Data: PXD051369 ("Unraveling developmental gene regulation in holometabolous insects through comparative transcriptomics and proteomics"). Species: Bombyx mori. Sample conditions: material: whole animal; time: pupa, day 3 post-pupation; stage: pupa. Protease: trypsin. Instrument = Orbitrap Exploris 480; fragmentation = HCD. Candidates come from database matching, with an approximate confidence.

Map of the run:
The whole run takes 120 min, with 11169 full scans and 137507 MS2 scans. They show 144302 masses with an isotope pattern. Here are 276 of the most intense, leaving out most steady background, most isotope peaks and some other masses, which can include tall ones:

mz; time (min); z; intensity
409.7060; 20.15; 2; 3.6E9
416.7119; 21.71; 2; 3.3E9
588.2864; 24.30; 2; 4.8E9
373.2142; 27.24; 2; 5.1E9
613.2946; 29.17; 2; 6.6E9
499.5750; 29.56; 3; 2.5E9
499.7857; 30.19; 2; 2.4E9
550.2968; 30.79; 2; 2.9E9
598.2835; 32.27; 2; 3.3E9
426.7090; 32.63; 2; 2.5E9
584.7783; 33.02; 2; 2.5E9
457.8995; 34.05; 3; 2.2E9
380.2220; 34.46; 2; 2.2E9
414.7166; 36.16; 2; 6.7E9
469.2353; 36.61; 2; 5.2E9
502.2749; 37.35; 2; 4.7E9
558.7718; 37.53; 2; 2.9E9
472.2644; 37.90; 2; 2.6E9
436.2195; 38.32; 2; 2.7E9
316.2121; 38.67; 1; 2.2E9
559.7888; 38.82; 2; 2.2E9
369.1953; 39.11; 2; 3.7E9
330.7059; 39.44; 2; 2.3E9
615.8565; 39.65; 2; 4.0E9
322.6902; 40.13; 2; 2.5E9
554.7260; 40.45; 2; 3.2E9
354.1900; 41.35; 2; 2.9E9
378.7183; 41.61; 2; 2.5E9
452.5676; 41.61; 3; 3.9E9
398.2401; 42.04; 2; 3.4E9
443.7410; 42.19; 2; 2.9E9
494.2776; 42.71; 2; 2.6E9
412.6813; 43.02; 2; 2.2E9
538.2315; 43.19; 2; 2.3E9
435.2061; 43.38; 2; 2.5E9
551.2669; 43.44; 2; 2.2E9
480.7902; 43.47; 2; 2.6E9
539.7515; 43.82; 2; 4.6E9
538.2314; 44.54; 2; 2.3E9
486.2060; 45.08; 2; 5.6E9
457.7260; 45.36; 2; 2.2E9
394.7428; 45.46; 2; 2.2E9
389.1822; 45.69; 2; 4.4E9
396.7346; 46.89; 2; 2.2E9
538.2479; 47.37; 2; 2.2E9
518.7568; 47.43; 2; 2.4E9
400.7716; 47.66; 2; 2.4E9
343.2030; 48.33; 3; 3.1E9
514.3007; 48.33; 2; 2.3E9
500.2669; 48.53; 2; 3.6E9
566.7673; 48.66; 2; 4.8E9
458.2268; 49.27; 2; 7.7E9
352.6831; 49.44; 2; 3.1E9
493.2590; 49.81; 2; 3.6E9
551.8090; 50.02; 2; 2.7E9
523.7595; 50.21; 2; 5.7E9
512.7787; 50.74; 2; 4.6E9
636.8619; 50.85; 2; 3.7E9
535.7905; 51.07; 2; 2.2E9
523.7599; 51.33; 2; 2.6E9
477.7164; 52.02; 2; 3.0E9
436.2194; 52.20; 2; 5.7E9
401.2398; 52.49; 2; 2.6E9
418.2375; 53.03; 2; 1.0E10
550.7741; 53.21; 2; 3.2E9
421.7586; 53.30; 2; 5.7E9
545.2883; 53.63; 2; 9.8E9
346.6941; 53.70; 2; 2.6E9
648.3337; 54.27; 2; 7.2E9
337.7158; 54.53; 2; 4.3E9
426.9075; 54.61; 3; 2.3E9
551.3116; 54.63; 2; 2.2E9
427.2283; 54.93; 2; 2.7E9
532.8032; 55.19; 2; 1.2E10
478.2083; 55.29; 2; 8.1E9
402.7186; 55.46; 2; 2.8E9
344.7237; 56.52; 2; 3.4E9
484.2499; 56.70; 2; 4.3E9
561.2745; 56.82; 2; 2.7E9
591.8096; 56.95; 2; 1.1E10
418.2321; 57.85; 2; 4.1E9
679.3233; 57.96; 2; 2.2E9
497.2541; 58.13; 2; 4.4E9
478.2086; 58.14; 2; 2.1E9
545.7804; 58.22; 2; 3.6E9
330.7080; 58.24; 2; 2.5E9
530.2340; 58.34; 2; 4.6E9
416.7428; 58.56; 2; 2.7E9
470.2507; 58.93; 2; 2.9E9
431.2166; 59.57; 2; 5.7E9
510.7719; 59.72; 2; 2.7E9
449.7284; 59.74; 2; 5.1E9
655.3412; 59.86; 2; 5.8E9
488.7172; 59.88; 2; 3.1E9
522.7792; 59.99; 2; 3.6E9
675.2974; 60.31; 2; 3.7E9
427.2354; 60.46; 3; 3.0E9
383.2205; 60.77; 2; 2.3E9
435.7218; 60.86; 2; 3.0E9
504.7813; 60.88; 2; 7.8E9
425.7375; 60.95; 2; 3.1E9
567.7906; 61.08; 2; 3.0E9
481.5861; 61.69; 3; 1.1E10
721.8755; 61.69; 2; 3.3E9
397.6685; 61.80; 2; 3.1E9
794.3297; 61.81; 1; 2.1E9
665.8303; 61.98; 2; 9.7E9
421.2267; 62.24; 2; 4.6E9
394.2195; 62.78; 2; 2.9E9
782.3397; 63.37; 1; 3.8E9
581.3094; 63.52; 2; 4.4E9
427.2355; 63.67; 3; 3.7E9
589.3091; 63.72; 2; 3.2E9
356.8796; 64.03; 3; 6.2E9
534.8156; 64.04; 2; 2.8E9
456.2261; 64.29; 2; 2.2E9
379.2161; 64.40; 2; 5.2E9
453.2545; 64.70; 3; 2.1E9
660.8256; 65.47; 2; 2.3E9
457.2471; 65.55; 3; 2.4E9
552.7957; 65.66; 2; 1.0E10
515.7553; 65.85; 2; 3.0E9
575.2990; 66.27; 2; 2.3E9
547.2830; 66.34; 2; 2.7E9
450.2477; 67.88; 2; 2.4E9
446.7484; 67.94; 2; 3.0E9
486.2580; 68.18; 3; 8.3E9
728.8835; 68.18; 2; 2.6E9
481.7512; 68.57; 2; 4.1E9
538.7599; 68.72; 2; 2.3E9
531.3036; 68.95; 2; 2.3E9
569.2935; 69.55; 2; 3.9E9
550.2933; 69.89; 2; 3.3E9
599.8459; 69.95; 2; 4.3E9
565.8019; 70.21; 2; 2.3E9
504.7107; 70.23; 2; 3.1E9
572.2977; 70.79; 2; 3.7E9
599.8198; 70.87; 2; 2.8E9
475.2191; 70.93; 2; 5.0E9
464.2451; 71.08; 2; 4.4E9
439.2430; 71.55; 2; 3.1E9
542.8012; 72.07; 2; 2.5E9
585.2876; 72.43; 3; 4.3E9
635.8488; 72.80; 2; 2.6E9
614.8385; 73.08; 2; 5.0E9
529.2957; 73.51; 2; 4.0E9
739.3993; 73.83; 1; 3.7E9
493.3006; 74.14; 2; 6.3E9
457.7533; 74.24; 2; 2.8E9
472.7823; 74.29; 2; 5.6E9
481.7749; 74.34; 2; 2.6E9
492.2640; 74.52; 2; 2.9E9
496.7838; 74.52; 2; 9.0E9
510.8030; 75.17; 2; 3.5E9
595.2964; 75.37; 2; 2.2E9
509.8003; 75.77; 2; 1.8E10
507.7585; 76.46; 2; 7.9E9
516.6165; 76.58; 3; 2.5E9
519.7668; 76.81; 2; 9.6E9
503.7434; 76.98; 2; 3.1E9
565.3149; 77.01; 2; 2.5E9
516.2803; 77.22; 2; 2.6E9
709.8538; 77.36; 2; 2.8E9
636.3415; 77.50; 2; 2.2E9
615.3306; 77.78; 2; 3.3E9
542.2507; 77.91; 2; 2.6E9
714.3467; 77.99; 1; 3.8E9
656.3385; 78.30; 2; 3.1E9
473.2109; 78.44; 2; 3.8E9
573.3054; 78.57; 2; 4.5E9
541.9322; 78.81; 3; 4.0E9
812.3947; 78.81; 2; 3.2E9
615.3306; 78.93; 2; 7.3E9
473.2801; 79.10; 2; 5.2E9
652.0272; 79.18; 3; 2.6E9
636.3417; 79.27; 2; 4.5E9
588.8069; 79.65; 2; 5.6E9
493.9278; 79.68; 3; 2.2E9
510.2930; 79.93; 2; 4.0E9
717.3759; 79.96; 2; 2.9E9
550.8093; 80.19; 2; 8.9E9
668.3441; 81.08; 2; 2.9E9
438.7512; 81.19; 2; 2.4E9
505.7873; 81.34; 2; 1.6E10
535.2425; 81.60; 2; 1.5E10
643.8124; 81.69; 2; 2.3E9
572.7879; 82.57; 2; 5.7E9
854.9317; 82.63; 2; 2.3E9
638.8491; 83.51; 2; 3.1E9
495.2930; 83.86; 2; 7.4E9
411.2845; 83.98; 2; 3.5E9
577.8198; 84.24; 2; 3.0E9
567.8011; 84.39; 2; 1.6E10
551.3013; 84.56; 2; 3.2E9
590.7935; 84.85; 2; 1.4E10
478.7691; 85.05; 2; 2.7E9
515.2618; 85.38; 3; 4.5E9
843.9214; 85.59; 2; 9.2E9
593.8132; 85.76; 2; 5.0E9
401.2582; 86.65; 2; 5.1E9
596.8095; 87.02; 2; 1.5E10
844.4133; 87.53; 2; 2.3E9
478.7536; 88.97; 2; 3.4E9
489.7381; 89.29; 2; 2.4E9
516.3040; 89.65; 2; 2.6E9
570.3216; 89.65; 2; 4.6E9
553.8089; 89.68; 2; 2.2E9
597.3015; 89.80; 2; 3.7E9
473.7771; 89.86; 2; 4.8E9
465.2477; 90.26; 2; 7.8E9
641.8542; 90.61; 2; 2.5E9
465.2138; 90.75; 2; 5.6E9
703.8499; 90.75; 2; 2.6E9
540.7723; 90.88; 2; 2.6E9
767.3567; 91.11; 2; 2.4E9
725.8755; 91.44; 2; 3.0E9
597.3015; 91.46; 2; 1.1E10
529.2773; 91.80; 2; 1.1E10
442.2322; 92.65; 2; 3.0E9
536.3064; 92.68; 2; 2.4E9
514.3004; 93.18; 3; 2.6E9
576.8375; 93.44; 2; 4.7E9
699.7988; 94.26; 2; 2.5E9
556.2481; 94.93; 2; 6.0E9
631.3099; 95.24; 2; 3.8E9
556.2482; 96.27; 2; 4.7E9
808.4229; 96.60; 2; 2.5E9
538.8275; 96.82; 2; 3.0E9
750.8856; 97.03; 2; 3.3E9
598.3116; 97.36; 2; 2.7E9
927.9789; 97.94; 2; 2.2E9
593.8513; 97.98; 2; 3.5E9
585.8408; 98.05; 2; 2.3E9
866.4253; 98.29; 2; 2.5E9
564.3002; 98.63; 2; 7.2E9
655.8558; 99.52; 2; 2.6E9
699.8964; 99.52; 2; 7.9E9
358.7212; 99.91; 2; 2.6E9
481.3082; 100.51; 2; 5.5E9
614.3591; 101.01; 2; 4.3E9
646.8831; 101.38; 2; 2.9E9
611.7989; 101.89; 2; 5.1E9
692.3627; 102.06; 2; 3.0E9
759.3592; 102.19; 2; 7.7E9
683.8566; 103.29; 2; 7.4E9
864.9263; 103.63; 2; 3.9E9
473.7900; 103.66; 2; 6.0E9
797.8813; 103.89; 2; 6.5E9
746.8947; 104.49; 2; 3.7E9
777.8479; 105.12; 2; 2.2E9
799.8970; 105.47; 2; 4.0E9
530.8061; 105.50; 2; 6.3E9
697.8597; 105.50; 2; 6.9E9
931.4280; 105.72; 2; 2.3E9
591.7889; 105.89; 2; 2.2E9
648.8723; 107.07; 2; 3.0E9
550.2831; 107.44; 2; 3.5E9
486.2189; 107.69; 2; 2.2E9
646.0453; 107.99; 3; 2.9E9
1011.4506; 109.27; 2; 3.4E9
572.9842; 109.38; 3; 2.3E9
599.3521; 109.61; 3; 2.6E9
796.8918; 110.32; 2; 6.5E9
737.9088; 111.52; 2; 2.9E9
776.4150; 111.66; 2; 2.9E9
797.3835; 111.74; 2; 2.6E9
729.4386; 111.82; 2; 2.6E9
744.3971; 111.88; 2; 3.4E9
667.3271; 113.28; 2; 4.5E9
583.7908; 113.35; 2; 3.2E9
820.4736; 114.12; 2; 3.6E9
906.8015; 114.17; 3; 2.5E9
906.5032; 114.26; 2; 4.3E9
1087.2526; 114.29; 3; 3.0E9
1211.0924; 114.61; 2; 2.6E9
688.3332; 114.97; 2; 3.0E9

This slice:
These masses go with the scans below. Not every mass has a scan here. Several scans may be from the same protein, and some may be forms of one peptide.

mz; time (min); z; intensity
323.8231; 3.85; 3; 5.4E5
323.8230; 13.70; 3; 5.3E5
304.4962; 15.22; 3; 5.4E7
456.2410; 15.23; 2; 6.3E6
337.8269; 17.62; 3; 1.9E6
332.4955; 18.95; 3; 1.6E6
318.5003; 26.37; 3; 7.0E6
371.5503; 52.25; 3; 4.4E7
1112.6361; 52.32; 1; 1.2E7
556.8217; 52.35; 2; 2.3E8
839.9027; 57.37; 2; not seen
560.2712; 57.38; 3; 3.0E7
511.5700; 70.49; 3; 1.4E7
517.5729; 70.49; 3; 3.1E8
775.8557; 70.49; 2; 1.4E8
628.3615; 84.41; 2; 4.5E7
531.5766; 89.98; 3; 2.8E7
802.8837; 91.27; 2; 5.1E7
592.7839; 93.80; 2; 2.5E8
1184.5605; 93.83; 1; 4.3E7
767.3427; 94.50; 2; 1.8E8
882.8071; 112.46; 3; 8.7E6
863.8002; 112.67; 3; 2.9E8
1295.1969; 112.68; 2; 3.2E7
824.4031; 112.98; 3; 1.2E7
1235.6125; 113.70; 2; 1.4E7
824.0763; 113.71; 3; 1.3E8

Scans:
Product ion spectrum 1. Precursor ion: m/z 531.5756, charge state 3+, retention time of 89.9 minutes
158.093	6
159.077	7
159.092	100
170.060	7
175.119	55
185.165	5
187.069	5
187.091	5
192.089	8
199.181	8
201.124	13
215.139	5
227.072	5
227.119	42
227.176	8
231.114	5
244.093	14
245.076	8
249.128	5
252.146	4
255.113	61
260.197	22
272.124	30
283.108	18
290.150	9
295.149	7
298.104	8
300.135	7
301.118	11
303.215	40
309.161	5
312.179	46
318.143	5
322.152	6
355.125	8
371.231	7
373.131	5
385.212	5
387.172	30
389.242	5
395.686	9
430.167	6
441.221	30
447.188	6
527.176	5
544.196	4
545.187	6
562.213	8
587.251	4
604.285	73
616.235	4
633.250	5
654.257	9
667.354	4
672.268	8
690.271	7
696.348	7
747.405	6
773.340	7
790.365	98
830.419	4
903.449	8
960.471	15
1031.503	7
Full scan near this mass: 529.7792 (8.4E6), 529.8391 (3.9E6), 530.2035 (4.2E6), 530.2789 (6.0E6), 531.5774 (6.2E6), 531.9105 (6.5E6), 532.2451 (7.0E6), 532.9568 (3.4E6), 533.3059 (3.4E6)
Annotated peaks: 158.093 y(1)-NH3, 159.092 Imm-W, 175.119 y(1), 244.093 internal-DAG, 245.076 internal-ED, 290.150 a(2), 295.149 y(2)-NH3, 300.135 b(2)-H2O, 301.118 b(2)-NH3, 312.179 y(2), 318.143 b(2), 387.172 y(5)-NH3^2, 395.686 y(5)^2, 441.221 y(3), 447.188 b(3), 545.187 b(4)-NH3, 562.213 b(4), 604.285 y(4), 633.250 b(5), 672.268 b(6)-H2O, 690.271 b(6), 773.340 y(5)-NH3, 790.365 y(5), 903.449 y(6), 960.471 y(7), 1031.503 y(8)
Interpretation: [Acetyl]-QFEDAGIWYEHR
Match confidence: 0.75
Next best: something else (0.25)

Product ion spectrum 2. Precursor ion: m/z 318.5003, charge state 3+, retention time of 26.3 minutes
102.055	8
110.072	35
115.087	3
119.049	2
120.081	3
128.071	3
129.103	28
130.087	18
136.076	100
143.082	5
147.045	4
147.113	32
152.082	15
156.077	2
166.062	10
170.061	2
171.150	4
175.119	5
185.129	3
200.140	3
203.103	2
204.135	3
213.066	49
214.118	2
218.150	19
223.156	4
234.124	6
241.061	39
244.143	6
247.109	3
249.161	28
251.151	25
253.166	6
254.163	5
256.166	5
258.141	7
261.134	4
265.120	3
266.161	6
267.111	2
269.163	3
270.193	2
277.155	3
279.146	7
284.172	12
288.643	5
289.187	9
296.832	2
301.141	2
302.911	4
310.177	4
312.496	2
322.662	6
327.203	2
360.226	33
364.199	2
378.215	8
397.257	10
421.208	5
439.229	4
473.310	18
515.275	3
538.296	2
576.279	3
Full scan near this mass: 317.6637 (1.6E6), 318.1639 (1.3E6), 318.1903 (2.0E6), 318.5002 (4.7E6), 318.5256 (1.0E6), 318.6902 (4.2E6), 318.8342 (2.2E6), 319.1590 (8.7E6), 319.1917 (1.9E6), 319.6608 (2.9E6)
Annotated peaks: 102.055 Imm-E, 110.072 Imm-H, 129.103 y(1)-H2O, 130.087 y(1)-NH3, 136.076 Imm-Y, 147.113 y(1), 152.082 a(1), 251.151 a(2), 258.141 b(4)^2, 261.134 b(2)-H2O, 267.111 internal-HE, 279.146 b(2), 288.643 y(4)^2, 310.177 y(2), 312.496 precursor-H2O^3, 322.662 b(5)^2, 378.215 b(3), 421.208 y(3)-H2O, 515.275 b(4), 576.279 y(4)
Interpretation: [Acetyl]-HVVHEYK
Match confidence: 0.75
Next best: something else (0.25)

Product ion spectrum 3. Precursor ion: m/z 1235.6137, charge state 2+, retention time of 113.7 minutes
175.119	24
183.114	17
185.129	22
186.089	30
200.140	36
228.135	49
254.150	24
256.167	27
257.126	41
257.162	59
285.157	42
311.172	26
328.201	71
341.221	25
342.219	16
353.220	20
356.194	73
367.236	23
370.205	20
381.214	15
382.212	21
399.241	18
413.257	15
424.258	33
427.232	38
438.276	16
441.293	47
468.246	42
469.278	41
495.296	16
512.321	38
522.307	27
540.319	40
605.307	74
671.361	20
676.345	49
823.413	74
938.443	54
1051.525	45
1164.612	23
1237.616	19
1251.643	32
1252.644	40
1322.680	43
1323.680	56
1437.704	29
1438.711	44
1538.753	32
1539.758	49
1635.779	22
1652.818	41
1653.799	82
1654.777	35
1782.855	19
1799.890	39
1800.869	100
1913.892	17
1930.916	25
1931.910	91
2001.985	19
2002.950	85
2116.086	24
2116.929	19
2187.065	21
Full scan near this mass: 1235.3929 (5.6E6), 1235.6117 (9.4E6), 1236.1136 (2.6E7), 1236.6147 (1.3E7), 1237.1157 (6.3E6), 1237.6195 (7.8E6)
Annotated peaks: 185.129 internal-AL, 186.089 b(3), 228.135 internal-AGV, 256.167 internal-ALA, 257.162 a(4), 285.157 b(4), 328.201 a(5), 341.221 internal-GVAL, 356.194 b(5), 381.214 y(3), 468.246 y(4), 469.278 b(6), 512.321 a(7), 522.307 b(7)-H2O, 540.319 b(7), 605.307 y(5), 671.361 b(8), 676.345 y(6), 823.413 y(7), 938.443 y(8), 1051.525 y(9), 1164.612 y(10), 1251.643 y(11), 1252.644 y(11) M+1, 1322.680 y(12), 1323.680 y(12) M+1, 1437.704 y(13), 1438.711 y(13) M+1, 1538.753 y(14), 1539.758 y(14) M+1, 1635.779 y(15)-NH3, 1652.818 y(15), 1782.855 y(16)-NH3, 1799.890 y(16), 1913.892 y(17)-NH3, 1930.916 y(17)
Interpretation: GAGVALAMFNTDASIIDFAHSSFK
Match confidence: 0.99

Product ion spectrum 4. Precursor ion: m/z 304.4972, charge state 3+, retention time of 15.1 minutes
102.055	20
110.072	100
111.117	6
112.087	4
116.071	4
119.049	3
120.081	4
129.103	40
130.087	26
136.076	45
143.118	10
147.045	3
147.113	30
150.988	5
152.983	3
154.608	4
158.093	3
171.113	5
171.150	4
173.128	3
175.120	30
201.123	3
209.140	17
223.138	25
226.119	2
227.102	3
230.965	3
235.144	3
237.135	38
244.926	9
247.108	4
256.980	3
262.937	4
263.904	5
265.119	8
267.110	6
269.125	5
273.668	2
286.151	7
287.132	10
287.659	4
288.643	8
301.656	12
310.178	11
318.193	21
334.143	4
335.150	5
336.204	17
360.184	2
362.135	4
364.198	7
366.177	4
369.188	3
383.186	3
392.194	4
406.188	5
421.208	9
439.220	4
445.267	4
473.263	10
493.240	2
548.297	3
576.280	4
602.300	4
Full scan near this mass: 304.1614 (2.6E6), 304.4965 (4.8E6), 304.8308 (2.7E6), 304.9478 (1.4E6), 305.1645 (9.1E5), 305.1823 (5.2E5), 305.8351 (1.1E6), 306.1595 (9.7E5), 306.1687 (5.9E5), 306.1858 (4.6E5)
Annotated peaks: 102.055 Imm-E, 110.072 Imm-H, 129.103 y(1)-H2O, 130.087 y(1)-NH3, 136.076 Imm-Y, 147.113 y(1), 209.140 a(2), 237.135 b(2), 267.110 internal-HE, 288.643 y(4)^2, 301.656 b(5)^2, 310.178 y(2), 318.193 b(3)-H2O, 336.204 b(3), 366.177 internal-VHE, 383.186 b(6)^2, 421.208 y(3)-H2O, 439.220 y(3), 445.267 a(4), 473.263 b(4), 576.280 y(4), 602.300 b(5)
Interpretation: HVVHEYK
Match confidence: 0.99

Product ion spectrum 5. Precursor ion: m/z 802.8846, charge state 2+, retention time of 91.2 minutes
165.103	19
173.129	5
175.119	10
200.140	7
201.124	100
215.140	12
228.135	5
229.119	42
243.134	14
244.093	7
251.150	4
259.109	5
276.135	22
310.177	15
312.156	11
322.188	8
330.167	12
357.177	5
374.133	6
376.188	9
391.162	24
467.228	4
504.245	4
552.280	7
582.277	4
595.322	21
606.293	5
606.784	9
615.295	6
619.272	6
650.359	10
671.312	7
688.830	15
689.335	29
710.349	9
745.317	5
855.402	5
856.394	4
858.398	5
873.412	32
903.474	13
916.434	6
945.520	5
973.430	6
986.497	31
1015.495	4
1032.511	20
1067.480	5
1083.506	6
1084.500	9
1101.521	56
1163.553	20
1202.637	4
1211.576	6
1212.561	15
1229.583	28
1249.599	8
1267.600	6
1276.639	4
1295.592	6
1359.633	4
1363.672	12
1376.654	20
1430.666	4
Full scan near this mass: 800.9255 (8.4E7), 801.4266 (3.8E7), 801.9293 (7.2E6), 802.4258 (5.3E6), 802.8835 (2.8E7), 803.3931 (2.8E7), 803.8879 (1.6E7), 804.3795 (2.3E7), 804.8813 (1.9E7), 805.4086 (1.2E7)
Annotated peaks: 201.124 a(2), 229.119 b(2), 244.093 internal-QD, 276.135 internal-FQ, 310.177 y(2), 357.177 internal-QDI, 376.188 b(3), 391.162 internal-FQD, 504.245 b(4), 595.322 y(4), 606.293 y(9)-H2O^2, 606.784 y(9)-NH3^2, 615.295 y(9)^2, 619.272 b(5), 688.830 y(10)^2, 710.349 y(5), 855.402 y(6)-H2O, 873.412 y(6), 986.497 y(7), 1083.506 y(8)-H2O, 1084.500 y(8)-NH3, 1101.521 y(8), 1211.576 y(9)-H2O, 1212.561 y(9)-NH3, 1229.583 y(9), 1267.600 a(10), 1295.592 b(10), 1359.633 y(10)-NH3, 1376.654 y(10)
Interpretation: DIFQDIYDREYK
Match confidence: 0.99
Likely co-fragmented peptide: LESLMETIHTEFR/2 at m/z 803.40, with 175.119 y(1), 243.134 b(2), 322.188 y(2), 330.167 b(3), 552.280 y(4), 689.335 y(5), 903.474 y(7), 1032.511 y(8), 1163.553 y(9), 1276.639 y(10), 1363.672 y(11)

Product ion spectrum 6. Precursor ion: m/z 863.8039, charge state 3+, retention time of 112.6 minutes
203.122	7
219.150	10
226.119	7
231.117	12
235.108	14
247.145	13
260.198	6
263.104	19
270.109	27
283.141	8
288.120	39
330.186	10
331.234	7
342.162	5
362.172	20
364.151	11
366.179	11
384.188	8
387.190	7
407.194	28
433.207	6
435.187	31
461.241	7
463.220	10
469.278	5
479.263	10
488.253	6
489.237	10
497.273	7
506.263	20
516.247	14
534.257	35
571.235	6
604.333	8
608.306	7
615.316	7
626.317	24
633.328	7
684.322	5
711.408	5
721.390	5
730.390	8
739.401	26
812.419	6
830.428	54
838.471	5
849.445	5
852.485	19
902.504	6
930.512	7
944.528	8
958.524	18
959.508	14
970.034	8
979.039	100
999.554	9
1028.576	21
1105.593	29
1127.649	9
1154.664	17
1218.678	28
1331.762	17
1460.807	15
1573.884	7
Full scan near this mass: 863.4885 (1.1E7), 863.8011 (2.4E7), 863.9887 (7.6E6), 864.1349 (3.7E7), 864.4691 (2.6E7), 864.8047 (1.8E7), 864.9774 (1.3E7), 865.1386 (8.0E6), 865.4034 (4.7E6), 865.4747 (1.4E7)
Annotated peaks: 219.150 internal-FV-CO, 226.119 internal-PGA, 235.108 internal-DF-CO, 247.145 internal-FV, 260.198 y(2), 263.104 internal-DF, 270.109 b(3)-H2O, 283.141 internal-PGAG, 288.120 b(3), 331.234 y(3), 362.172 internal-DFV, 364.151 internal-TDF, 384.188 internal-PGAGT, 407.194 a(4), 435.187 b(4), 461.241 internal-DFVV, 463.220 internal-TDFV, 497.273 internal-PGAGTL, 506.263 a(5), 516.247 b(5)-H2O, 534.257 b(5), 571.235 internal-PESGEA, 604.333 y(6), 615.316 b(6)-H2O, 633.328 b(6), 812.419 y(8)-H2O, 830.428 y(8), 930.512 y(18)^2, 958.524 y(9), 970.034 y(19)-H2O^2, 979.039 y(19)^2, 1028.576 y(20)^2, 1105.593 y(10), 1218.678 y(11), 1331.762 y(12), 1460.807 y(13), 1573.884 y(14)
Interpretation: ATDFVVPGAGTLEIIFKPESGEAIK
Match confidence: 0.99

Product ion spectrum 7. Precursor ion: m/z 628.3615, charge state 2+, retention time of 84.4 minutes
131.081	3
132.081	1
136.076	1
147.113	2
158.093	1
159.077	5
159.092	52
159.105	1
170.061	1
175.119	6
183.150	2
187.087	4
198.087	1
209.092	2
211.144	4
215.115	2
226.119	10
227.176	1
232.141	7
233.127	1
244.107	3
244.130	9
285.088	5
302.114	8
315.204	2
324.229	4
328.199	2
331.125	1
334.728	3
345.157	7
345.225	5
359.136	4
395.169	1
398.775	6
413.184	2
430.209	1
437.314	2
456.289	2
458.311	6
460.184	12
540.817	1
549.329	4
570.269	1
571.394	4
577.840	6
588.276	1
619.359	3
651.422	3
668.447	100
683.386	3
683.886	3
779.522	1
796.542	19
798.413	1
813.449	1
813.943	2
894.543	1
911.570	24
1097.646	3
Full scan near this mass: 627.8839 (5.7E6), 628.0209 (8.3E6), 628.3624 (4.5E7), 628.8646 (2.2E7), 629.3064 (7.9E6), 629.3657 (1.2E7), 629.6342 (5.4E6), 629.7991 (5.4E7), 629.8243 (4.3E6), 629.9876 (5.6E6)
Annotated peaks: 131.081 a(2), 158.093 y(1)-NH3, 159.077 b(2), 159.092 Imm-W, 175.119 y(1), 183.150 internal-PI-CO, 211.144 internal-PI, 215.115 y(2)-NH3, 227.176 internal-II, 232.141 y(2), 244.107 internal-GW, 244.130 internal-DK, 302.114 internal-WD, 324.229 internal-PII, 328.199 y(3)-NH3, 334.728 y(6)^2, 345.157 b(3), 345.225 y(3), 359.136 internal-GWD, 398.775 y(7)^2, 430.209 internal-WDK, 437.314 internal-PIII, 456.289 y(8)^2, 458.311 y(4), 460.184 b(4), 540.817 y(9)-NH3^2, 549.329 y(9)^2, 570.269 b(5)-H2O, 571.394 y(5), 577.840 y(10)^2, 588.276 b(5), 619.359 precursor-H2O^2, 651.422 y(6)-NH3, 668.447 y(6), 779.522 y(7)-NH3, 796.542 y(7), 798.413 b(7), 894.543 y(8)-NH3, 911.570 y(8), 1097.646 y(9)
Interpretation: TGWDKPIIIGR
Match confidence: 0.99

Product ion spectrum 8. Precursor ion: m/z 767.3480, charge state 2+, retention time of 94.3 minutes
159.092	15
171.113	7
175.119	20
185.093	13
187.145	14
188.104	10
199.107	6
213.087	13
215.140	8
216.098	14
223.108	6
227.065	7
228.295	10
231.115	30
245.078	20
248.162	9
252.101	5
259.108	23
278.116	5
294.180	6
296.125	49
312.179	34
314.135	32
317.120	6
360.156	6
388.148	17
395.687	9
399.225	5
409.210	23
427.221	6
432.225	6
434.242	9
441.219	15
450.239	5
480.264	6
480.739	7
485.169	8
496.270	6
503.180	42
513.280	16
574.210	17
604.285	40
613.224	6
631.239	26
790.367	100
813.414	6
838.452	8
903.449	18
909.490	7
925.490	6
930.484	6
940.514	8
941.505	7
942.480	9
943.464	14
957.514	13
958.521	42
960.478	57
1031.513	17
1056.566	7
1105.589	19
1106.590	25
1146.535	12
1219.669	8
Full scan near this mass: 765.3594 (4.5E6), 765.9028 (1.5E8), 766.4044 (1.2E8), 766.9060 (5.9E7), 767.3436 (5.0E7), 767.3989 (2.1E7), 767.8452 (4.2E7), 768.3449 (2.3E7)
Annotated peaks: 159.092 Imm-W, 171.113 internal-GI, 175.119 y(1), 227.065 internal-ED-H2O, 231.115 a(2), 245.078 internal-ED, 259.108 b(2), 312.179 y(2), 360.156 a(3), 388.148 b(3), 441.219 y(3), 480.739 y(7)^2, 485.169 b(4)-H2O, 503.180 b(4), 574.210 b(5), 604.285 y(4), 613.224 b(6)-H2O, 631.239 b(6), 790.367 y(5), 903.449 y(6), 960.478 y(7), 1031.513 y(8), 1146.535 y(9)
Interpretation: [Gln->pyro-Glu]-QFEDAGIWYEHR
Match confidence: 0.90
Likely co-fragmented peptide: DPTLFPSFIHTQK/2 at m/z 765.90, with 213.087 b(2), 314.135 b(3), 427.221 b(4), 513.280 y(4), 957.514 y(8)

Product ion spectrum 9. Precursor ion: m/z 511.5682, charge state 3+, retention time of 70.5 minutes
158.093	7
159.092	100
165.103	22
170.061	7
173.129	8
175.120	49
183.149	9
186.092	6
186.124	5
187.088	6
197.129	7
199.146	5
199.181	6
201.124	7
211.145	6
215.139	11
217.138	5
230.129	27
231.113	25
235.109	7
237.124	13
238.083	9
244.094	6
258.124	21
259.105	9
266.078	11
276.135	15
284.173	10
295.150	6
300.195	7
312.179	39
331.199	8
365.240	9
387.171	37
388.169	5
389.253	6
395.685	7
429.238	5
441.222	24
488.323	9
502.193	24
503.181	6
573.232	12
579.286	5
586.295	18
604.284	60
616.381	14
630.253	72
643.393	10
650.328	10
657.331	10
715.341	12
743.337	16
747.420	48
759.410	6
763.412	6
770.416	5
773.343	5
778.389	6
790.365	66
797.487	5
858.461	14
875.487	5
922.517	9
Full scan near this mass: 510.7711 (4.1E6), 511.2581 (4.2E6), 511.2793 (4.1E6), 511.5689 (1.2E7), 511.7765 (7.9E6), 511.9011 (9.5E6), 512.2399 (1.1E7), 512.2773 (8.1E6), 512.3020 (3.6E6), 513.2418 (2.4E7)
Annotated peaks: 158.093 y(1)-NH3, 159.092 Imm-W, 175.120 y(1), 258.124 b(2)-H2O, 259.105 b(2)-NH3, 276.135 b(2), 295.150 y(2)-NH3, 312.179 y(2), 387.171 b(3)-H2O, 395.685 y(5)^2, 441.222 y(3), 502.193 b(4), 573.232 b(5), 604.284 y(4), 630.253 b(6), 715.341 a(7), 743.337 b(7), 773.343 y(5)-NH3, 790.365 y(5)
Interpretation: QFED[Dehydrated]AGIWYEHR
Match confidence: 0.45
Next best: QFE[Dehydrated]DAGIWYEHR (0.20); something else (0.35)
Localization is not certain.

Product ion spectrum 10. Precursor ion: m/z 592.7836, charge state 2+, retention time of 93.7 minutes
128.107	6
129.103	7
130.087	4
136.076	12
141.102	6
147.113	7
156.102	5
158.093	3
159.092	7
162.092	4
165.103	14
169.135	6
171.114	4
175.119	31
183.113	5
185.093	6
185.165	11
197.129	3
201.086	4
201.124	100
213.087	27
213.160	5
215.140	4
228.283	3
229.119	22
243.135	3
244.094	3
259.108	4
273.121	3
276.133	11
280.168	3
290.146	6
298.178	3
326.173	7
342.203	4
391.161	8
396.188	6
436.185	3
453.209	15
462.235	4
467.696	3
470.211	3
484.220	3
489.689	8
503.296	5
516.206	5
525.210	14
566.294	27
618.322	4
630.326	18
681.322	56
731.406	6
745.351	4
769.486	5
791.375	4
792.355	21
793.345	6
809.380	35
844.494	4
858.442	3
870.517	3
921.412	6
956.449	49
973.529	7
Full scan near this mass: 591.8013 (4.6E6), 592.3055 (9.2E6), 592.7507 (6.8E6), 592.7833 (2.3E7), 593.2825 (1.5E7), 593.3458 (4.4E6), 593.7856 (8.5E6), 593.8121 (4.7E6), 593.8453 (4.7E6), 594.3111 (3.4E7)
Relative to scan 5, this peptide measures about 420.20 Da lighter. The peaks in common include scan 5's b(2). Moved by the same mass: that scan's y(4) to 175.119 (y(1) here), y(5) to 290.146 (y(2) here), y(6) to 453.209 (y(3) here), y(7) to 566.294 (y(4) here), y(8) to 681.322 (y(5) here).
Annotated peaks: 136.076 Imm-Y, 158.093 y(1)-NH3, 175.119 y(1), 201.124 a(2), 229.119 b(2), 244.094 internal-QD, 273.121 y(2)-NH3, 276.133 internal-FQ, 290.146 y(2), 391.161 internal-FQD, 396.188 y(6)-H2O^2, 436.185 y(3)-NH3, 453.209 y(3), 470.211 y(7)-NH3^2, 566.294 y(4), 681.322 y(5), 791.375 y(6)-H2O, 792.355 y(6)-NH3, 809.380 y(6), 956.449 y(7)
Interpretation: DIFQDIYDR
Match confidence: 0.99

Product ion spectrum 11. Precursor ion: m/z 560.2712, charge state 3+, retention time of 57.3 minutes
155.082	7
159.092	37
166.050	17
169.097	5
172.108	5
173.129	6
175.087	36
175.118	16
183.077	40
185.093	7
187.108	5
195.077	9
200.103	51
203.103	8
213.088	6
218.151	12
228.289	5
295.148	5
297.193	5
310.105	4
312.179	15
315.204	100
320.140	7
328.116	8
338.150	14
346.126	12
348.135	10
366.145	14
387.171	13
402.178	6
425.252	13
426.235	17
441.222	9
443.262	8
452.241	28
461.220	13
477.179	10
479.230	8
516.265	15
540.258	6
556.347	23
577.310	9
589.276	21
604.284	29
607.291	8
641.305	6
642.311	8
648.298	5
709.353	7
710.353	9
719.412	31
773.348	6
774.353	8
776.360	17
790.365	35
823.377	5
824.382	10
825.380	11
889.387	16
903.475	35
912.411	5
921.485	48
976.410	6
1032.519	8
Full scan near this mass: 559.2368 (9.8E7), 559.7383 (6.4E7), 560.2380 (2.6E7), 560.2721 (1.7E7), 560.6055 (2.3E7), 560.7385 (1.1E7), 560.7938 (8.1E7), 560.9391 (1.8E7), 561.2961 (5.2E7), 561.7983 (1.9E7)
Relative to scan 8, the neutral mass is about 145.11 Da heavier. Shared peaks include scan 8's y(1), y(2), y(3), y(4) and y(5). Moved by the same mass: scan 8's b(4) to 648.298 (b(5) here), b(6) to 776.360 (b(7) here).
Annotated peaks: 159.092 Imm-W, 175.118 y(1), 295.148 y(2)-NH3, 312.179 y(2), 387.171 y(5)-NH3^2, 441.222 y(3), 604.284 y(4), 648.298 b(5), 776.360 b(7), 790.365 y(5)
Interpretation: KQFEDAGIWYEHR
Match confidence: 0.99

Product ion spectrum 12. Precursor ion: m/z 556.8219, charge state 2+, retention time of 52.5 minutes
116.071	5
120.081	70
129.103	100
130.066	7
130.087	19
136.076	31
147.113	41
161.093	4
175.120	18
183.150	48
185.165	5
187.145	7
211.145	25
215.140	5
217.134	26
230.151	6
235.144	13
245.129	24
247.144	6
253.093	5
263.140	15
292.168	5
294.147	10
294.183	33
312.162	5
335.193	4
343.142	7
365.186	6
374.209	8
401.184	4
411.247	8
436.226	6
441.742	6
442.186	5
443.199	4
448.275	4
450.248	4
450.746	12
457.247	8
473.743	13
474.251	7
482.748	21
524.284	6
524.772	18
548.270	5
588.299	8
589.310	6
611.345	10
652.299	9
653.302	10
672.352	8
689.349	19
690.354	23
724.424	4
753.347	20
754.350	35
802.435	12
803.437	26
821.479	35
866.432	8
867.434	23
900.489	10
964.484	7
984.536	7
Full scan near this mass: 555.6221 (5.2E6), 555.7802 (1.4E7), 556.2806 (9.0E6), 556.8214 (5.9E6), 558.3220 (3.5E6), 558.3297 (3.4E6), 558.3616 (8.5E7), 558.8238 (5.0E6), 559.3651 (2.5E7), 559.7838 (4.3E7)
Annotated peaks: 129.103 y(1)-H2O, 130.087 y(1)-NH3, 136.076 Imm-Y, 147.113 y(1), 230.151 y(2)-H2O, 292.168 b(2), 335.193 y(3), 411.247 y(7)^2, 448.275 y(4), 611.345 y(5), 724.424 y(6), 821.479 y(7), 984.536 y(8)
Interpretation: KYPLYLSTK
Match confidence: 0.99
Likely co-fragmented peptide: FPLTSEAAM[Oxidation]K/2 at m/z 555.78, with 245.129 b(2), 294.147 y(2), 365.186 y(3), 436.226 y(4), 652.299 y(6), 753.347 y(7), 866.432 y(8)

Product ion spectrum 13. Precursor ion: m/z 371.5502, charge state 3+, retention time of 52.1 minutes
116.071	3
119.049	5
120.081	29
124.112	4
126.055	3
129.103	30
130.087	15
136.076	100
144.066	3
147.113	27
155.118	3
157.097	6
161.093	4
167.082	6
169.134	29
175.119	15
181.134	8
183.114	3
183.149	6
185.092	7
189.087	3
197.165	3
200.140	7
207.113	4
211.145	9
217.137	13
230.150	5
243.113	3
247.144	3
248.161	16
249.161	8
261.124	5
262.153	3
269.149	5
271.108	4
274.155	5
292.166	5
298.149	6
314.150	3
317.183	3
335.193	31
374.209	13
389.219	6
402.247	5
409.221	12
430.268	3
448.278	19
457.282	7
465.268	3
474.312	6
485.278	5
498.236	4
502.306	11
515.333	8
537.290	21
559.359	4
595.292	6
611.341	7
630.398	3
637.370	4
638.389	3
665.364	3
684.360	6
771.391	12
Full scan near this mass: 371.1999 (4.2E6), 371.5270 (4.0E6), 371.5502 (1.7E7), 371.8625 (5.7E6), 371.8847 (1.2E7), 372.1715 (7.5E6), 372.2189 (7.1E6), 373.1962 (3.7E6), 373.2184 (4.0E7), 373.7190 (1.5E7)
Same neutral mass as scan 12, at another charge and at about the same time. Recurring here: scan 12's b(2), y(1), y(3), y(4) and y(5).
Annotated peaks: 116.071 y(2)-NH3^2, 129.103 y(1)-H2O, 130.087 y(1)-NH3, 136.076 Imm-Y, 147.113 y(1), 161.093 internal-ST-CO, 183.149 internal-PL-CO, 189.087 internal-ST, 211.145 internal-PL, 230.150 y(2)-H2O, 248.161 y(2), 261.124 internal-YP, 274.155 b(2)-H2O, 292.166 b(2), 317.183 y(3)-H2O, 335.193 y(3), 374.209 internal-YPL, 389.219 b(3), 430.268 y(4)-H2O, 448.278 y(4), 474.312 a(4), 485.278 b(4)-NH3, 502.306 b(4), 611.341 y(5), 637.370 a(5), 665.364 b(5)
Interpretation: KYPLYLSTK
Match confidence: 0.99

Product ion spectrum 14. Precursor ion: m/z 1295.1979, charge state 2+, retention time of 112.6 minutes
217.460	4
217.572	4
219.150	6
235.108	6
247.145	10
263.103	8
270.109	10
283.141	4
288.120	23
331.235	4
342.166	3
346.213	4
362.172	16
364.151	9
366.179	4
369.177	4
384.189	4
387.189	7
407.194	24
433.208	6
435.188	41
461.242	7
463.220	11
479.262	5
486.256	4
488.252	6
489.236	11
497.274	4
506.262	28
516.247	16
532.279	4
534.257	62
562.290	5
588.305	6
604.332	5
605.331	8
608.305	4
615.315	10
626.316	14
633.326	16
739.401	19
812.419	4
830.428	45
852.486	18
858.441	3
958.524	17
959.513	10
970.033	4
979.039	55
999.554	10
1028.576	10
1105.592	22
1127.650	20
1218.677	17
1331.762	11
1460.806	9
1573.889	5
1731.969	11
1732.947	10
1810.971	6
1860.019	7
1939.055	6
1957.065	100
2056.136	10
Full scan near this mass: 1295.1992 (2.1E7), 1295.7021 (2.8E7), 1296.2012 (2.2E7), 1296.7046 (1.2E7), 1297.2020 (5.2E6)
The same neutral mass as scan 6, in a different charge state and at about the same time. Shared peaks include that scan's y(9), y(10), y(11), y(12), y(13), y(14), y(19)^2 and y(20)^2.
Annotated peaks: 219.150 internal-FV-CO, 235.108 internal-DF-CO, 247.145 internal-FV, 263.103 internal-DF, 270.109 b(3)-H2O, 283.141 internal-PGAG, 288.120 b(3), 331.235 y(3), 346.213 internal-FVV, 362.172 internal-DFV, 364.151 internal-TDF, 384.189 internal-PGAGT, 407.194 a(4), 435.188 b(4), 461.242 internal-DFVV, 463.220 internal-TDFV, 497.274 internal-PGAGTL, 506.262 a(5), 516.247 b(5)-H2O, 534.257 b(5), 604.332 y(6), 605.331 a(6), 615.315 b(6)-H2O, 633.326 b(6), 812.419 y(8)-H2O, 830.428 y(8), 858.441 b(9), 958.524 y(9), 970.033 y(19)-H2O^2, 979.039 y(19)^2, 1028.576 y(20)^2, 1105.592 y(10), 1218.677 y(11), 1331.762 y(12), 1460.806 y(13), 1573.889 y(14), 1731.969 y(16), 1860.019 y(18), 1939.055 y(19)-H2O, 1957.065 y(19), 2056.136 y(20)
Interpretation: ATDFVVPGAGTLEIIFKPESGEAIK
Match confidence: 0.99

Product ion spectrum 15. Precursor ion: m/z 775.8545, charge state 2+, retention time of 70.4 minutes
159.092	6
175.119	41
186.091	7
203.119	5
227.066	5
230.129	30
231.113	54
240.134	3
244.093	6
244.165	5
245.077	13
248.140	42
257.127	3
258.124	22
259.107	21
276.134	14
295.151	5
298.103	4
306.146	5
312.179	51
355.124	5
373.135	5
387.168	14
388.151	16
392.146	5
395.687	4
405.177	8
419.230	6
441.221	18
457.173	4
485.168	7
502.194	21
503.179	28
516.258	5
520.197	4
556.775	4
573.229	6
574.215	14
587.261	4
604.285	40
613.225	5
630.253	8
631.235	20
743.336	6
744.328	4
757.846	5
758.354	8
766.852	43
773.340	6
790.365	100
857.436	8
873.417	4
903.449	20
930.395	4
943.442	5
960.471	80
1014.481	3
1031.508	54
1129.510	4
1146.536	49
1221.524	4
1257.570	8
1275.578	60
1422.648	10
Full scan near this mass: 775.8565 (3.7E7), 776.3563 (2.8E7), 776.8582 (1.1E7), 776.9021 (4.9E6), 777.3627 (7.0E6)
Against scan 8, this peptide measures about 17.01 Da heavier. Shared peaks include scan 8's y(2), y(3), y(4), y(5), y(6), y(7), y(8) and y(9).
Annotated peaks: 159.092 Imm-W, 175.119 y(1), 227.066 internal-ED-H2O, 244.093 internal-DAG, 245.077 internal-ED, 248.140 a(2), 258.124 b(2)-H2O, 259.107 b(2)-NH3, 276.134 b(2), 295.151 y(2)-NH3, 312.179 y(2), 373.135 internal-EDAG, 387.168 b(3)-H2O, 388.151 b(3)-NH3, 392.146 internal-FED, 405.177 b(3), 441.221 y(3), 502.194 b(4)-H2O, 503.179 b(4)-NH3, 516.258 y(8)^2, 573.229 b(5)-H2O, 574.215 b(5)-NH3, 587.261 y(4)-NH3, 604.285 y(4), 630.253 b(6)-H2O, 631.235 b(6)-NH3, 743.336 b(7)-H2O, 744.328 b(7)-NH3, 766.852 precursor-H2O^2, 773.340 y(5)-NH3, 790.365 y(5), 903.449 y(6), 930.395 b(8)-NH3, 943.442 y(7)-NH3, 960.471 y(7), 1014.481 y(8)-NH3, 1031.508 y(8), 1129.510 y(9)-NH3, 1146.536 y(9), 1221.524 b(10)-H2O, 1257.570 y(10)-H2O, 1275.578 y(10), 1422.648 y(11)
Interpretation: QFEDAGIWYEHR
Match confidence: 0.99

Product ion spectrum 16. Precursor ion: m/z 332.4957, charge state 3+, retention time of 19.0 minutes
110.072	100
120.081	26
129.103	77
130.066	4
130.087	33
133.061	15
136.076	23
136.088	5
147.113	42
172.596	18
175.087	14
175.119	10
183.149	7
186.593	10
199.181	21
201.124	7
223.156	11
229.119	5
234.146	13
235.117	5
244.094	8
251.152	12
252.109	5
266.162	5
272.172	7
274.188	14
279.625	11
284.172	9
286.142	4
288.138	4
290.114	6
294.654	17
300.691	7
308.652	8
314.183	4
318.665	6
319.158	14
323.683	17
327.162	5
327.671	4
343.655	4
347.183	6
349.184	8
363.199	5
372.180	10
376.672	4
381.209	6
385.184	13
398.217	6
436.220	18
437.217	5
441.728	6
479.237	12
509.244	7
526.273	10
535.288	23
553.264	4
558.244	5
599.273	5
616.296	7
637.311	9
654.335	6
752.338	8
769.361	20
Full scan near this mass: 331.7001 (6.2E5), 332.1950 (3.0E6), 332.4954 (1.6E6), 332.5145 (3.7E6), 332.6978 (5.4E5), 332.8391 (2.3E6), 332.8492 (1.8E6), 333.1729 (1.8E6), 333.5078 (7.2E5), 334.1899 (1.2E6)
Annotated peaks: 110.072 Imm-H, 129.103 y(1)-H2O, 130.087 y(1)-NH3, 136.076 Imm-Y, 136.088 a(1), 147.113 y(1), 186.593 b(3)^2, 235.117 b(2), 279.625 b(5)^2, 343.655 b(6)^2, 372.180 b(3), 553.264 y(4), 558.244 b(5)
Interpretation: [Delta:H(2)C(2)]-HAHADQYK
Match confidence: 0.75
Next best: something else (0.25)

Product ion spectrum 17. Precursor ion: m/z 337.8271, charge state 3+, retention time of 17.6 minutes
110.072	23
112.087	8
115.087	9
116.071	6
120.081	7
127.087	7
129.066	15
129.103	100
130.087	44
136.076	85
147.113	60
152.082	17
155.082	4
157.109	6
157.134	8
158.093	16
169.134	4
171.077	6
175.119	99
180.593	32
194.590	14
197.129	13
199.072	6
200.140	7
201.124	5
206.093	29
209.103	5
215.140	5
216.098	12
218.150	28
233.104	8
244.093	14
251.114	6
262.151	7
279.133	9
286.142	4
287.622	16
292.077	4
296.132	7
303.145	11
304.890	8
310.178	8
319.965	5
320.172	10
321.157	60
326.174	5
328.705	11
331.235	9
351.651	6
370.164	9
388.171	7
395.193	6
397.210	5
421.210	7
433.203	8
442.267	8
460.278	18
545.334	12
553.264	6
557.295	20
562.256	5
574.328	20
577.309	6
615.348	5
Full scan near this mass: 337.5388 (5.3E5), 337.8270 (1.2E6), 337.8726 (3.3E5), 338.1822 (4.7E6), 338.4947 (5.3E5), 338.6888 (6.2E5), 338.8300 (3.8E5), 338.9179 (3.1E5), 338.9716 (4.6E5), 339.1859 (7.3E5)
Annotated peaks: 110.072 Imm-H, 129.103 y(1)-H2O, 130.087 y(1)-NH3, 136.076 Imm-Y, 147.113 y(1), 152.082 a(1), 194.590 b(3)^2, 233.104 b(2)-H2O, 251.114 b(2), 287.622 b(5)^2, 310.178 y(2), 351.651 b(6)^2, 370.164 b(3)-H2O, 388.171 b(3), 421.210 y(3)-NH3, 553.264 y(4)
Interpretation: [Acetyl]-HAHADQYK
Match confidence: 0.70
Next best: something else (0.30)

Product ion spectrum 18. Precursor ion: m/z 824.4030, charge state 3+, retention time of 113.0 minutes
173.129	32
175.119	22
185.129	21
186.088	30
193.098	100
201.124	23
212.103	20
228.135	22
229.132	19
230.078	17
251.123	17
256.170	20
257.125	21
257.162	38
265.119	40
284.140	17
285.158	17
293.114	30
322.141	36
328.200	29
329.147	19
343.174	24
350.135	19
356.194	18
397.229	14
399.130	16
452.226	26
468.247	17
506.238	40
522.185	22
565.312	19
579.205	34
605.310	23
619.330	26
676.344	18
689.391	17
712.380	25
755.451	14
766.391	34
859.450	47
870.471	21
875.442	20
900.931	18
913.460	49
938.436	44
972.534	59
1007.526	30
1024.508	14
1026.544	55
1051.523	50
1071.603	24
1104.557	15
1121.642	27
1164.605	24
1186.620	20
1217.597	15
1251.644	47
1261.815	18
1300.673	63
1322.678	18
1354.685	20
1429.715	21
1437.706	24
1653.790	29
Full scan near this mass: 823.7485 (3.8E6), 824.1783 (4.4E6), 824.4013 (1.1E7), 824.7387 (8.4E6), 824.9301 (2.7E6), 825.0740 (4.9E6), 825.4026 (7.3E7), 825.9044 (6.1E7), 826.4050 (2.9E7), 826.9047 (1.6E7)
Compared with scan 3, the neutral mass is about 0.97 Da heavier. Shared peaks include scan 3's y(5), y(6), y(8), y(9), y(10), y(11), y(12) and y(13). Moved by the same mass: scan 3's y(15) to 1653.790.
Annotated peaks: 186.088 b(3), 228.135 internal-AGV, 257.162 a(4), 285.158 b(4), 322.141 internal-SSF, 328.200 a(5), 356.194 b(5), 468.247 y(4), 605.310 y(5), 676.344 y(6), 900.931 y(16)^2, 938.436 y(8), 1051.523 y(9), 1164.605 y(10), 1251.644 y(11), 1322.678 y(12), 1437.706 y(13), 1653.790 y(15)
Interpretation: GAGVALAMFN[Deamidated]TDASIIDFAHSSFK
Match confidence: 0.95

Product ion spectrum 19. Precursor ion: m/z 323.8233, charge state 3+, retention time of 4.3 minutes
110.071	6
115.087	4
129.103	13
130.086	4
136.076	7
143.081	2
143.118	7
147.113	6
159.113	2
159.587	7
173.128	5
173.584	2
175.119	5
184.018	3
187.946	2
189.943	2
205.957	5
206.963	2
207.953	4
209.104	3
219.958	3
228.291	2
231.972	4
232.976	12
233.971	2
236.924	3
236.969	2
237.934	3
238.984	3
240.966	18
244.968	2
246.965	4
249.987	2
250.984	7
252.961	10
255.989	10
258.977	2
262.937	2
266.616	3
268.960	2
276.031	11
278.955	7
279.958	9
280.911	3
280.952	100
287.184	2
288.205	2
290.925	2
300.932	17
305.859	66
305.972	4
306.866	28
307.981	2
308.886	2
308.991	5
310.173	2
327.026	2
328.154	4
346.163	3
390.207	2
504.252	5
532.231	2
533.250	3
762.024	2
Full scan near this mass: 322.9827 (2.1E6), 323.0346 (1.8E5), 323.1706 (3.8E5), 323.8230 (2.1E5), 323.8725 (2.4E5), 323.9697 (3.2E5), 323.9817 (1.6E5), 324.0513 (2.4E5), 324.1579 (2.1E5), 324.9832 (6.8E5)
Annotated peaks: 110.071 Imm-H, 129.103 y(1)-H2O, 130.086 y(1)-NH3, 136.076 Imm-Y, 147.113 y(1), 173.584 b(3)^2, 209.104 b(2), 266.616 b(5)^2, 310.173 y(2), 328.154 b(3)-H2O, 346.163 b(3), 532.231 b(5)
Interpretation: HAHADQYK
Match confidence: 0.90

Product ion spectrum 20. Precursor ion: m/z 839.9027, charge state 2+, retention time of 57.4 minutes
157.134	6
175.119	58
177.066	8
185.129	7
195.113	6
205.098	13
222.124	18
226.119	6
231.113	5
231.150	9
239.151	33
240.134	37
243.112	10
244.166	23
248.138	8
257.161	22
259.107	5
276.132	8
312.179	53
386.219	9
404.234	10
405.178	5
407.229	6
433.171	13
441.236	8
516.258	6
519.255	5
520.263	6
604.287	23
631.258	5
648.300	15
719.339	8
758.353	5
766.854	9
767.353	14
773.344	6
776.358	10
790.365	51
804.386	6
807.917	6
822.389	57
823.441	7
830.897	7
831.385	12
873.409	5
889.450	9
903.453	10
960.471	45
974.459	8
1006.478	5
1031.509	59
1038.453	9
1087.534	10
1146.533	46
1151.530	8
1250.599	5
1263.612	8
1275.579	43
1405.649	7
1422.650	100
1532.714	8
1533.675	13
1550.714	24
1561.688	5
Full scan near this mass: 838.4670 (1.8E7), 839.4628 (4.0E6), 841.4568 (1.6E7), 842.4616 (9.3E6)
The same neutral mass as scan 11, in a different charge state and at about the same time. Shared peaks include scan 11's b(5), b(7), y(1), y(2), y(4) and y(5).
Annotated peaks: 175.119 y(1), 239.151 b(2)-H2O, 240.134 b(2)-NH3, 257.161 b(2), 312.179 y(2), 386.219 b(3)-H2O, 404.234 b(3), 405.178 internal-QFE, 516.258 y(8)^2, 604.287 y(4), 648.300 b(5), 719.339 b(6), 758.353 b(7)-H2O, 766.854 y(12)-H2O^2, 767.353 y(12)-H2O^2 M+1, 773.344 y(5)-NH3, 776.358 b(7), 790.365 y(5), 830.897 precursor-H2O^2, 831.385 precursor-NH3^2, 889.450 b(8), 903.453 y(6), 960.471 y(7), 1031.509 y(8), 1146.533 y(9), 1275.579 y(10), 1422.650 y(11), 1533.675 y(12)-NH3, 1550.714 y(12)
Interpretation: KQFEDAGIWYEHR
Match confidence: 0.99

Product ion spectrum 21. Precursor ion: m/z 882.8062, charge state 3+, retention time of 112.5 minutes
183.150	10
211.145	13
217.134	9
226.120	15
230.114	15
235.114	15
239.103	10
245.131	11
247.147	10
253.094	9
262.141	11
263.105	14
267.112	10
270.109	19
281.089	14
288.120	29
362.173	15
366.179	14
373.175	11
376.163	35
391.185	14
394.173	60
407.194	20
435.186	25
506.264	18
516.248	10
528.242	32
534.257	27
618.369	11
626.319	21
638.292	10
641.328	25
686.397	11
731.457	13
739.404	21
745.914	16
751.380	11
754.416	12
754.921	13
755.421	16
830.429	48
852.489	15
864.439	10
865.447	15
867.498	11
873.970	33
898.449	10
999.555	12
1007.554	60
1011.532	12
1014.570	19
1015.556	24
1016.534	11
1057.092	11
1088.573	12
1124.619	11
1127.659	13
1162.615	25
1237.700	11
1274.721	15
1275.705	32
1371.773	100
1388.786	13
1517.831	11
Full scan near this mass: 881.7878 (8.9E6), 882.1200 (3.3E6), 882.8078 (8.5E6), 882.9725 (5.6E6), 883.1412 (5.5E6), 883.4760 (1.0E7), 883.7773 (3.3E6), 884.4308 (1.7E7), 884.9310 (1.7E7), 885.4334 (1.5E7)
Annotated peaks: 226.120 internal-PGA, 230.114 internal-AGT, 270.109 b(3)-H2O, 288.120 b(3), 362.173 internal-DFV, 407.194 a(4), 435.186 b(4), 506.264 a(5), 516.248 b(5)-H2O, 534.257 b(5), 830.429 y(8), 1007.554 y(19)^2, 1015.556 y(9), 1057.092 y(20)^2, 1162.615 y(10), 1275.705 y(11), 1371.773 y(12)-NH3, 1388.786 y(12), 1517.831 y(13)
Interpretation: ATDFVVPGAGTLEIIFK[Carbamidomethyl]PESGEAIK
Match confidence: 0.40
Next best: something else (0.60)

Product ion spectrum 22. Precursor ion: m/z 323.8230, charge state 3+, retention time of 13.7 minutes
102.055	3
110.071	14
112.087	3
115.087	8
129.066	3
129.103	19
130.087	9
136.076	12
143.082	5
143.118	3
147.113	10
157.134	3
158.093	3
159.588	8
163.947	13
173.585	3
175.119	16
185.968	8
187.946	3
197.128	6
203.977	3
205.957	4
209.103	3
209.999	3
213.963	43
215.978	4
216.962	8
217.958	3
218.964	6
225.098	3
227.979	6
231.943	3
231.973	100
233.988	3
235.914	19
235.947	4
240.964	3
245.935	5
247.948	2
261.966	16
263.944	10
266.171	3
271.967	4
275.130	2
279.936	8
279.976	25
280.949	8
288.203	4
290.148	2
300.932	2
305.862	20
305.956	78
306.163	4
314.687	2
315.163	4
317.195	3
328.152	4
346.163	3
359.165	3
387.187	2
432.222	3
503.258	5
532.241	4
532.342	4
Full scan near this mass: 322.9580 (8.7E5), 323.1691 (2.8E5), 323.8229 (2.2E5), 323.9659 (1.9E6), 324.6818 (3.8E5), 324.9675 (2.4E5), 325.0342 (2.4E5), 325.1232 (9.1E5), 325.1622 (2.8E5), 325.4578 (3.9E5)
Same precursor as scan 19, but 9 min later. Shared peaks include that scan's b(2), b(3), b(3)^2 and y(1).
Annotated peaks: 110.071 Imm-H, 129.103 y(1)-H2O, 130.087 y(1)-NH3, 136.076 Imm-Y, 147.113 y(1), 173.585 b(3)^2, 209.103 b(2), 328.152 b(3)-H2O, 346.163 b(3)
Interpretation: HAHADQYK
Match confidence: 0.70
Next best: something else (0.30)

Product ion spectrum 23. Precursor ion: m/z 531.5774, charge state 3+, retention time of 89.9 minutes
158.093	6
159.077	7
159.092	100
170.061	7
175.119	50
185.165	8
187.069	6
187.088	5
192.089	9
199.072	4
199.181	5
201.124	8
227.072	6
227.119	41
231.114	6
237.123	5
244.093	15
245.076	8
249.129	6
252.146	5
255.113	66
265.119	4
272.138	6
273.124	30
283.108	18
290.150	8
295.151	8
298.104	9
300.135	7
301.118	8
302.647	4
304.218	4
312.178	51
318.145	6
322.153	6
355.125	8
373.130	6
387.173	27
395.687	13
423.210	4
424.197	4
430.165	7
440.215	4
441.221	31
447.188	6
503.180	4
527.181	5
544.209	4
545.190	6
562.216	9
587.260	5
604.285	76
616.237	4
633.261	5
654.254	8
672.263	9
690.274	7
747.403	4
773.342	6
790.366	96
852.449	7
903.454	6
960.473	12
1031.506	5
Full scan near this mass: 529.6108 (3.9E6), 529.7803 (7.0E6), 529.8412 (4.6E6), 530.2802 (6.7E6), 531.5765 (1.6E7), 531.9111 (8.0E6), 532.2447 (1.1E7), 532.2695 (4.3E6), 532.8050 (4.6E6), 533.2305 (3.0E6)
Against scan 15, the neutral mass is about 42.02 Da heavier. Recurring here: scan 15's y(1), y(2), y(3), y(4), y(5), y(6), y(7) and y(8). Shifted by that mass: that scan's b(2) to 318.145, b(3) to 447.188.
Annotated peaks: 158.093 y(1)-NH3, 159.092 Imm-W, 175.119 y(1), 244.093 internal-DAG, 245.076 internal-ED, 290.150 a(2), 295.151 y(2)-NH3, 300.135 b(2)-H2O, 301.118 b(2)-NH3, 302.647 y(4)^2, 312.178 y(2), 318.145 b(2), 387.173 y(5)-NH3^2, 395.687 y(5)^2, 423.210 y(3)-H2O, 424.197 y(3)-NH3, 430.165 b(3)-NH3, 441.221 y(3), 447.188 b(3), 544.209 b(4)-H2O, 545.190 b(4)-NH3, 562.216 b(4), 587.260 y(4)-NH3, 604.285 y(4), 672.263 b(6)-H2O, 690.274 b(6), 773.342 y(5)-NH3, 790.366 y(5), 903.454 y(6), 960.473 y(7), 1031.506 y(8)
Interpretation: [Acetyl]-QFEDAGIWYEHR
Match confidence: 0.75
Next best: something else (0.25)

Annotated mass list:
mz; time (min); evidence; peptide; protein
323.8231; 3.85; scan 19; HAHADQYK; Isocitrate dehydrogenase [NADP] (Q2F681)
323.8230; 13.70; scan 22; HAHADQYK (uncertain); Isocitrate dehydrogenase [NADP] (Q2F681), if the peptide is right
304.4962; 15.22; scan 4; HVVHEYK; Isocitrate dehydrogenase [NADP] (Q2F681)
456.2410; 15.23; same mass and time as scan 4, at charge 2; HVVHEYK; Isocitrate dehydrogenase [NADP] (Q2F681)
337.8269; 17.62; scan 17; [Acetyl]-HAHADQYK (uncertain); Isocitrate dehydrogenase [NADP] (Q2F681), if the peptide is right
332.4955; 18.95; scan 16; [Delta:H(2)C(2)]-HAHADQYK (uncertain); Isocitrate dehydrogenase [NADP] (Q2F681), if the peptide is right
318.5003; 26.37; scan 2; [Acetyl]-HVVHEYK (uncertain); Isocitrate dehydrogenase [NADP] (Q2F681), if the peptide is right
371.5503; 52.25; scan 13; KYPLYLSTK; Isocitrate dehydrogenase [NADP] (Q2F681)
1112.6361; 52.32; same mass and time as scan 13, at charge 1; KYPLYLSTK; Isocitrate dehydrogenase [NADP] (Q2F681)
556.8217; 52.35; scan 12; KYPLYLSTK; Isocitrate dehydrogenase [NADP] (Q2F681)
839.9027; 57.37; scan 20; KQFEDAGIWYEHR; Isocitrate dehydrogenase [NADP] (Q2F681)
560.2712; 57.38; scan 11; KQFEDAGIWYEHR; Isocitrate dehydrogenase [NADP] (Q2F681)
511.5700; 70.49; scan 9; QFED[Dehydrated]AGIWYEHR (only a guess); Isocitrate dehydrogenase [NADP] (Q2F681), if the peptide is right
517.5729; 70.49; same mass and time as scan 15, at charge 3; QFEDAGIWYEHR; Isocitrate dehydrogenase [NADP] (Q2F681)
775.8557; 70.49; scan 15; QFEDAGIWYEHR; Isocitrate dehydrogenase [NADP] (Q2F681)
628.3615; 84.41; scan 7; TGWDKPIIIGR; Isocitrate dehydrogenase [NADP] (Q2F681)
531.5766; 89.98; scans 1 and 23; [Acetyl]-QFEDAGIWYEHR (uncertain); Isocitrate dehydrogenase [NADP] (Q2F681), if the peptide is right
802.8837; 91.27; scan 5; DIFQDIYDREYK; Isocitrate dehydrogenase [NADP] (Q2F681)
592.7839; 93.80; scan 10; DIFQDIYDR; Isocitrate dehydrogenase [NADP] (Q2F681)
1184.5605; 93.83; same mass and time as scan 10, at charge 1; DIFQDIYDR; Isocitrate dehydrogenase [NADP] (Q2F681)
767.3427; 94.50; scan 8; [Gln->pyro-Glu]-QFEDAGIWYEHR; Isocitrate dehydrogenase [NADP] (Q2F681)
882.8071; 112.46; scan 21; ATDFVVPGAGTLEIIFK[Carbamidomethyl]PESGEAIK (only a guess); Isocitrate dehydrogenase [NADP] (Q2F681), if the peptide is right
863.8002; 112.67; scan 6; ATDFVVPGAGTLEIIFKPESGEAIK; Isocitrate dehydrogenase [NADP] (Q2F681)
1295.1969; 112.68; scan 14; ATDFVVPGAGTLEIIFKPESGEAIK; Isocitrate dehydrogenase [NADP] (Q2F681)
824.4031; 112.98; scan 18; GAGVALAMFN[Deamidated]TDASIIDFAHSSFK; Isocitrate dehydrogenase [NADP] (Q2F681)
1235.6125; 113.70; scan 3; GAGVALAMFNTDASIIDFAHSSFK; Isocitrate dehydrogenase [NADP] (Q2F681)
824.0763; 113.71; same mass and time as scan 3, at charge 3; GAGVALAMFNTDASIIDFAHSSFK; Isocitrate dehydrogenase [NADP] (Q2F681)

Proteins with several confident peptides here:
- Scans 3, 4, 5, 6, 7, 8, 10, 11, 12, 13, 14, 15, 18, 19 and 20: 10 peptides of Isocitrate dehydrogenase [NADP] (692823, Q2F681). These scans cover residues 121-195, 201-209 and 222-246 of its 408 residues. Scans 1, 2, 9, 16, 17, 21, 22 and 23 may belong here too.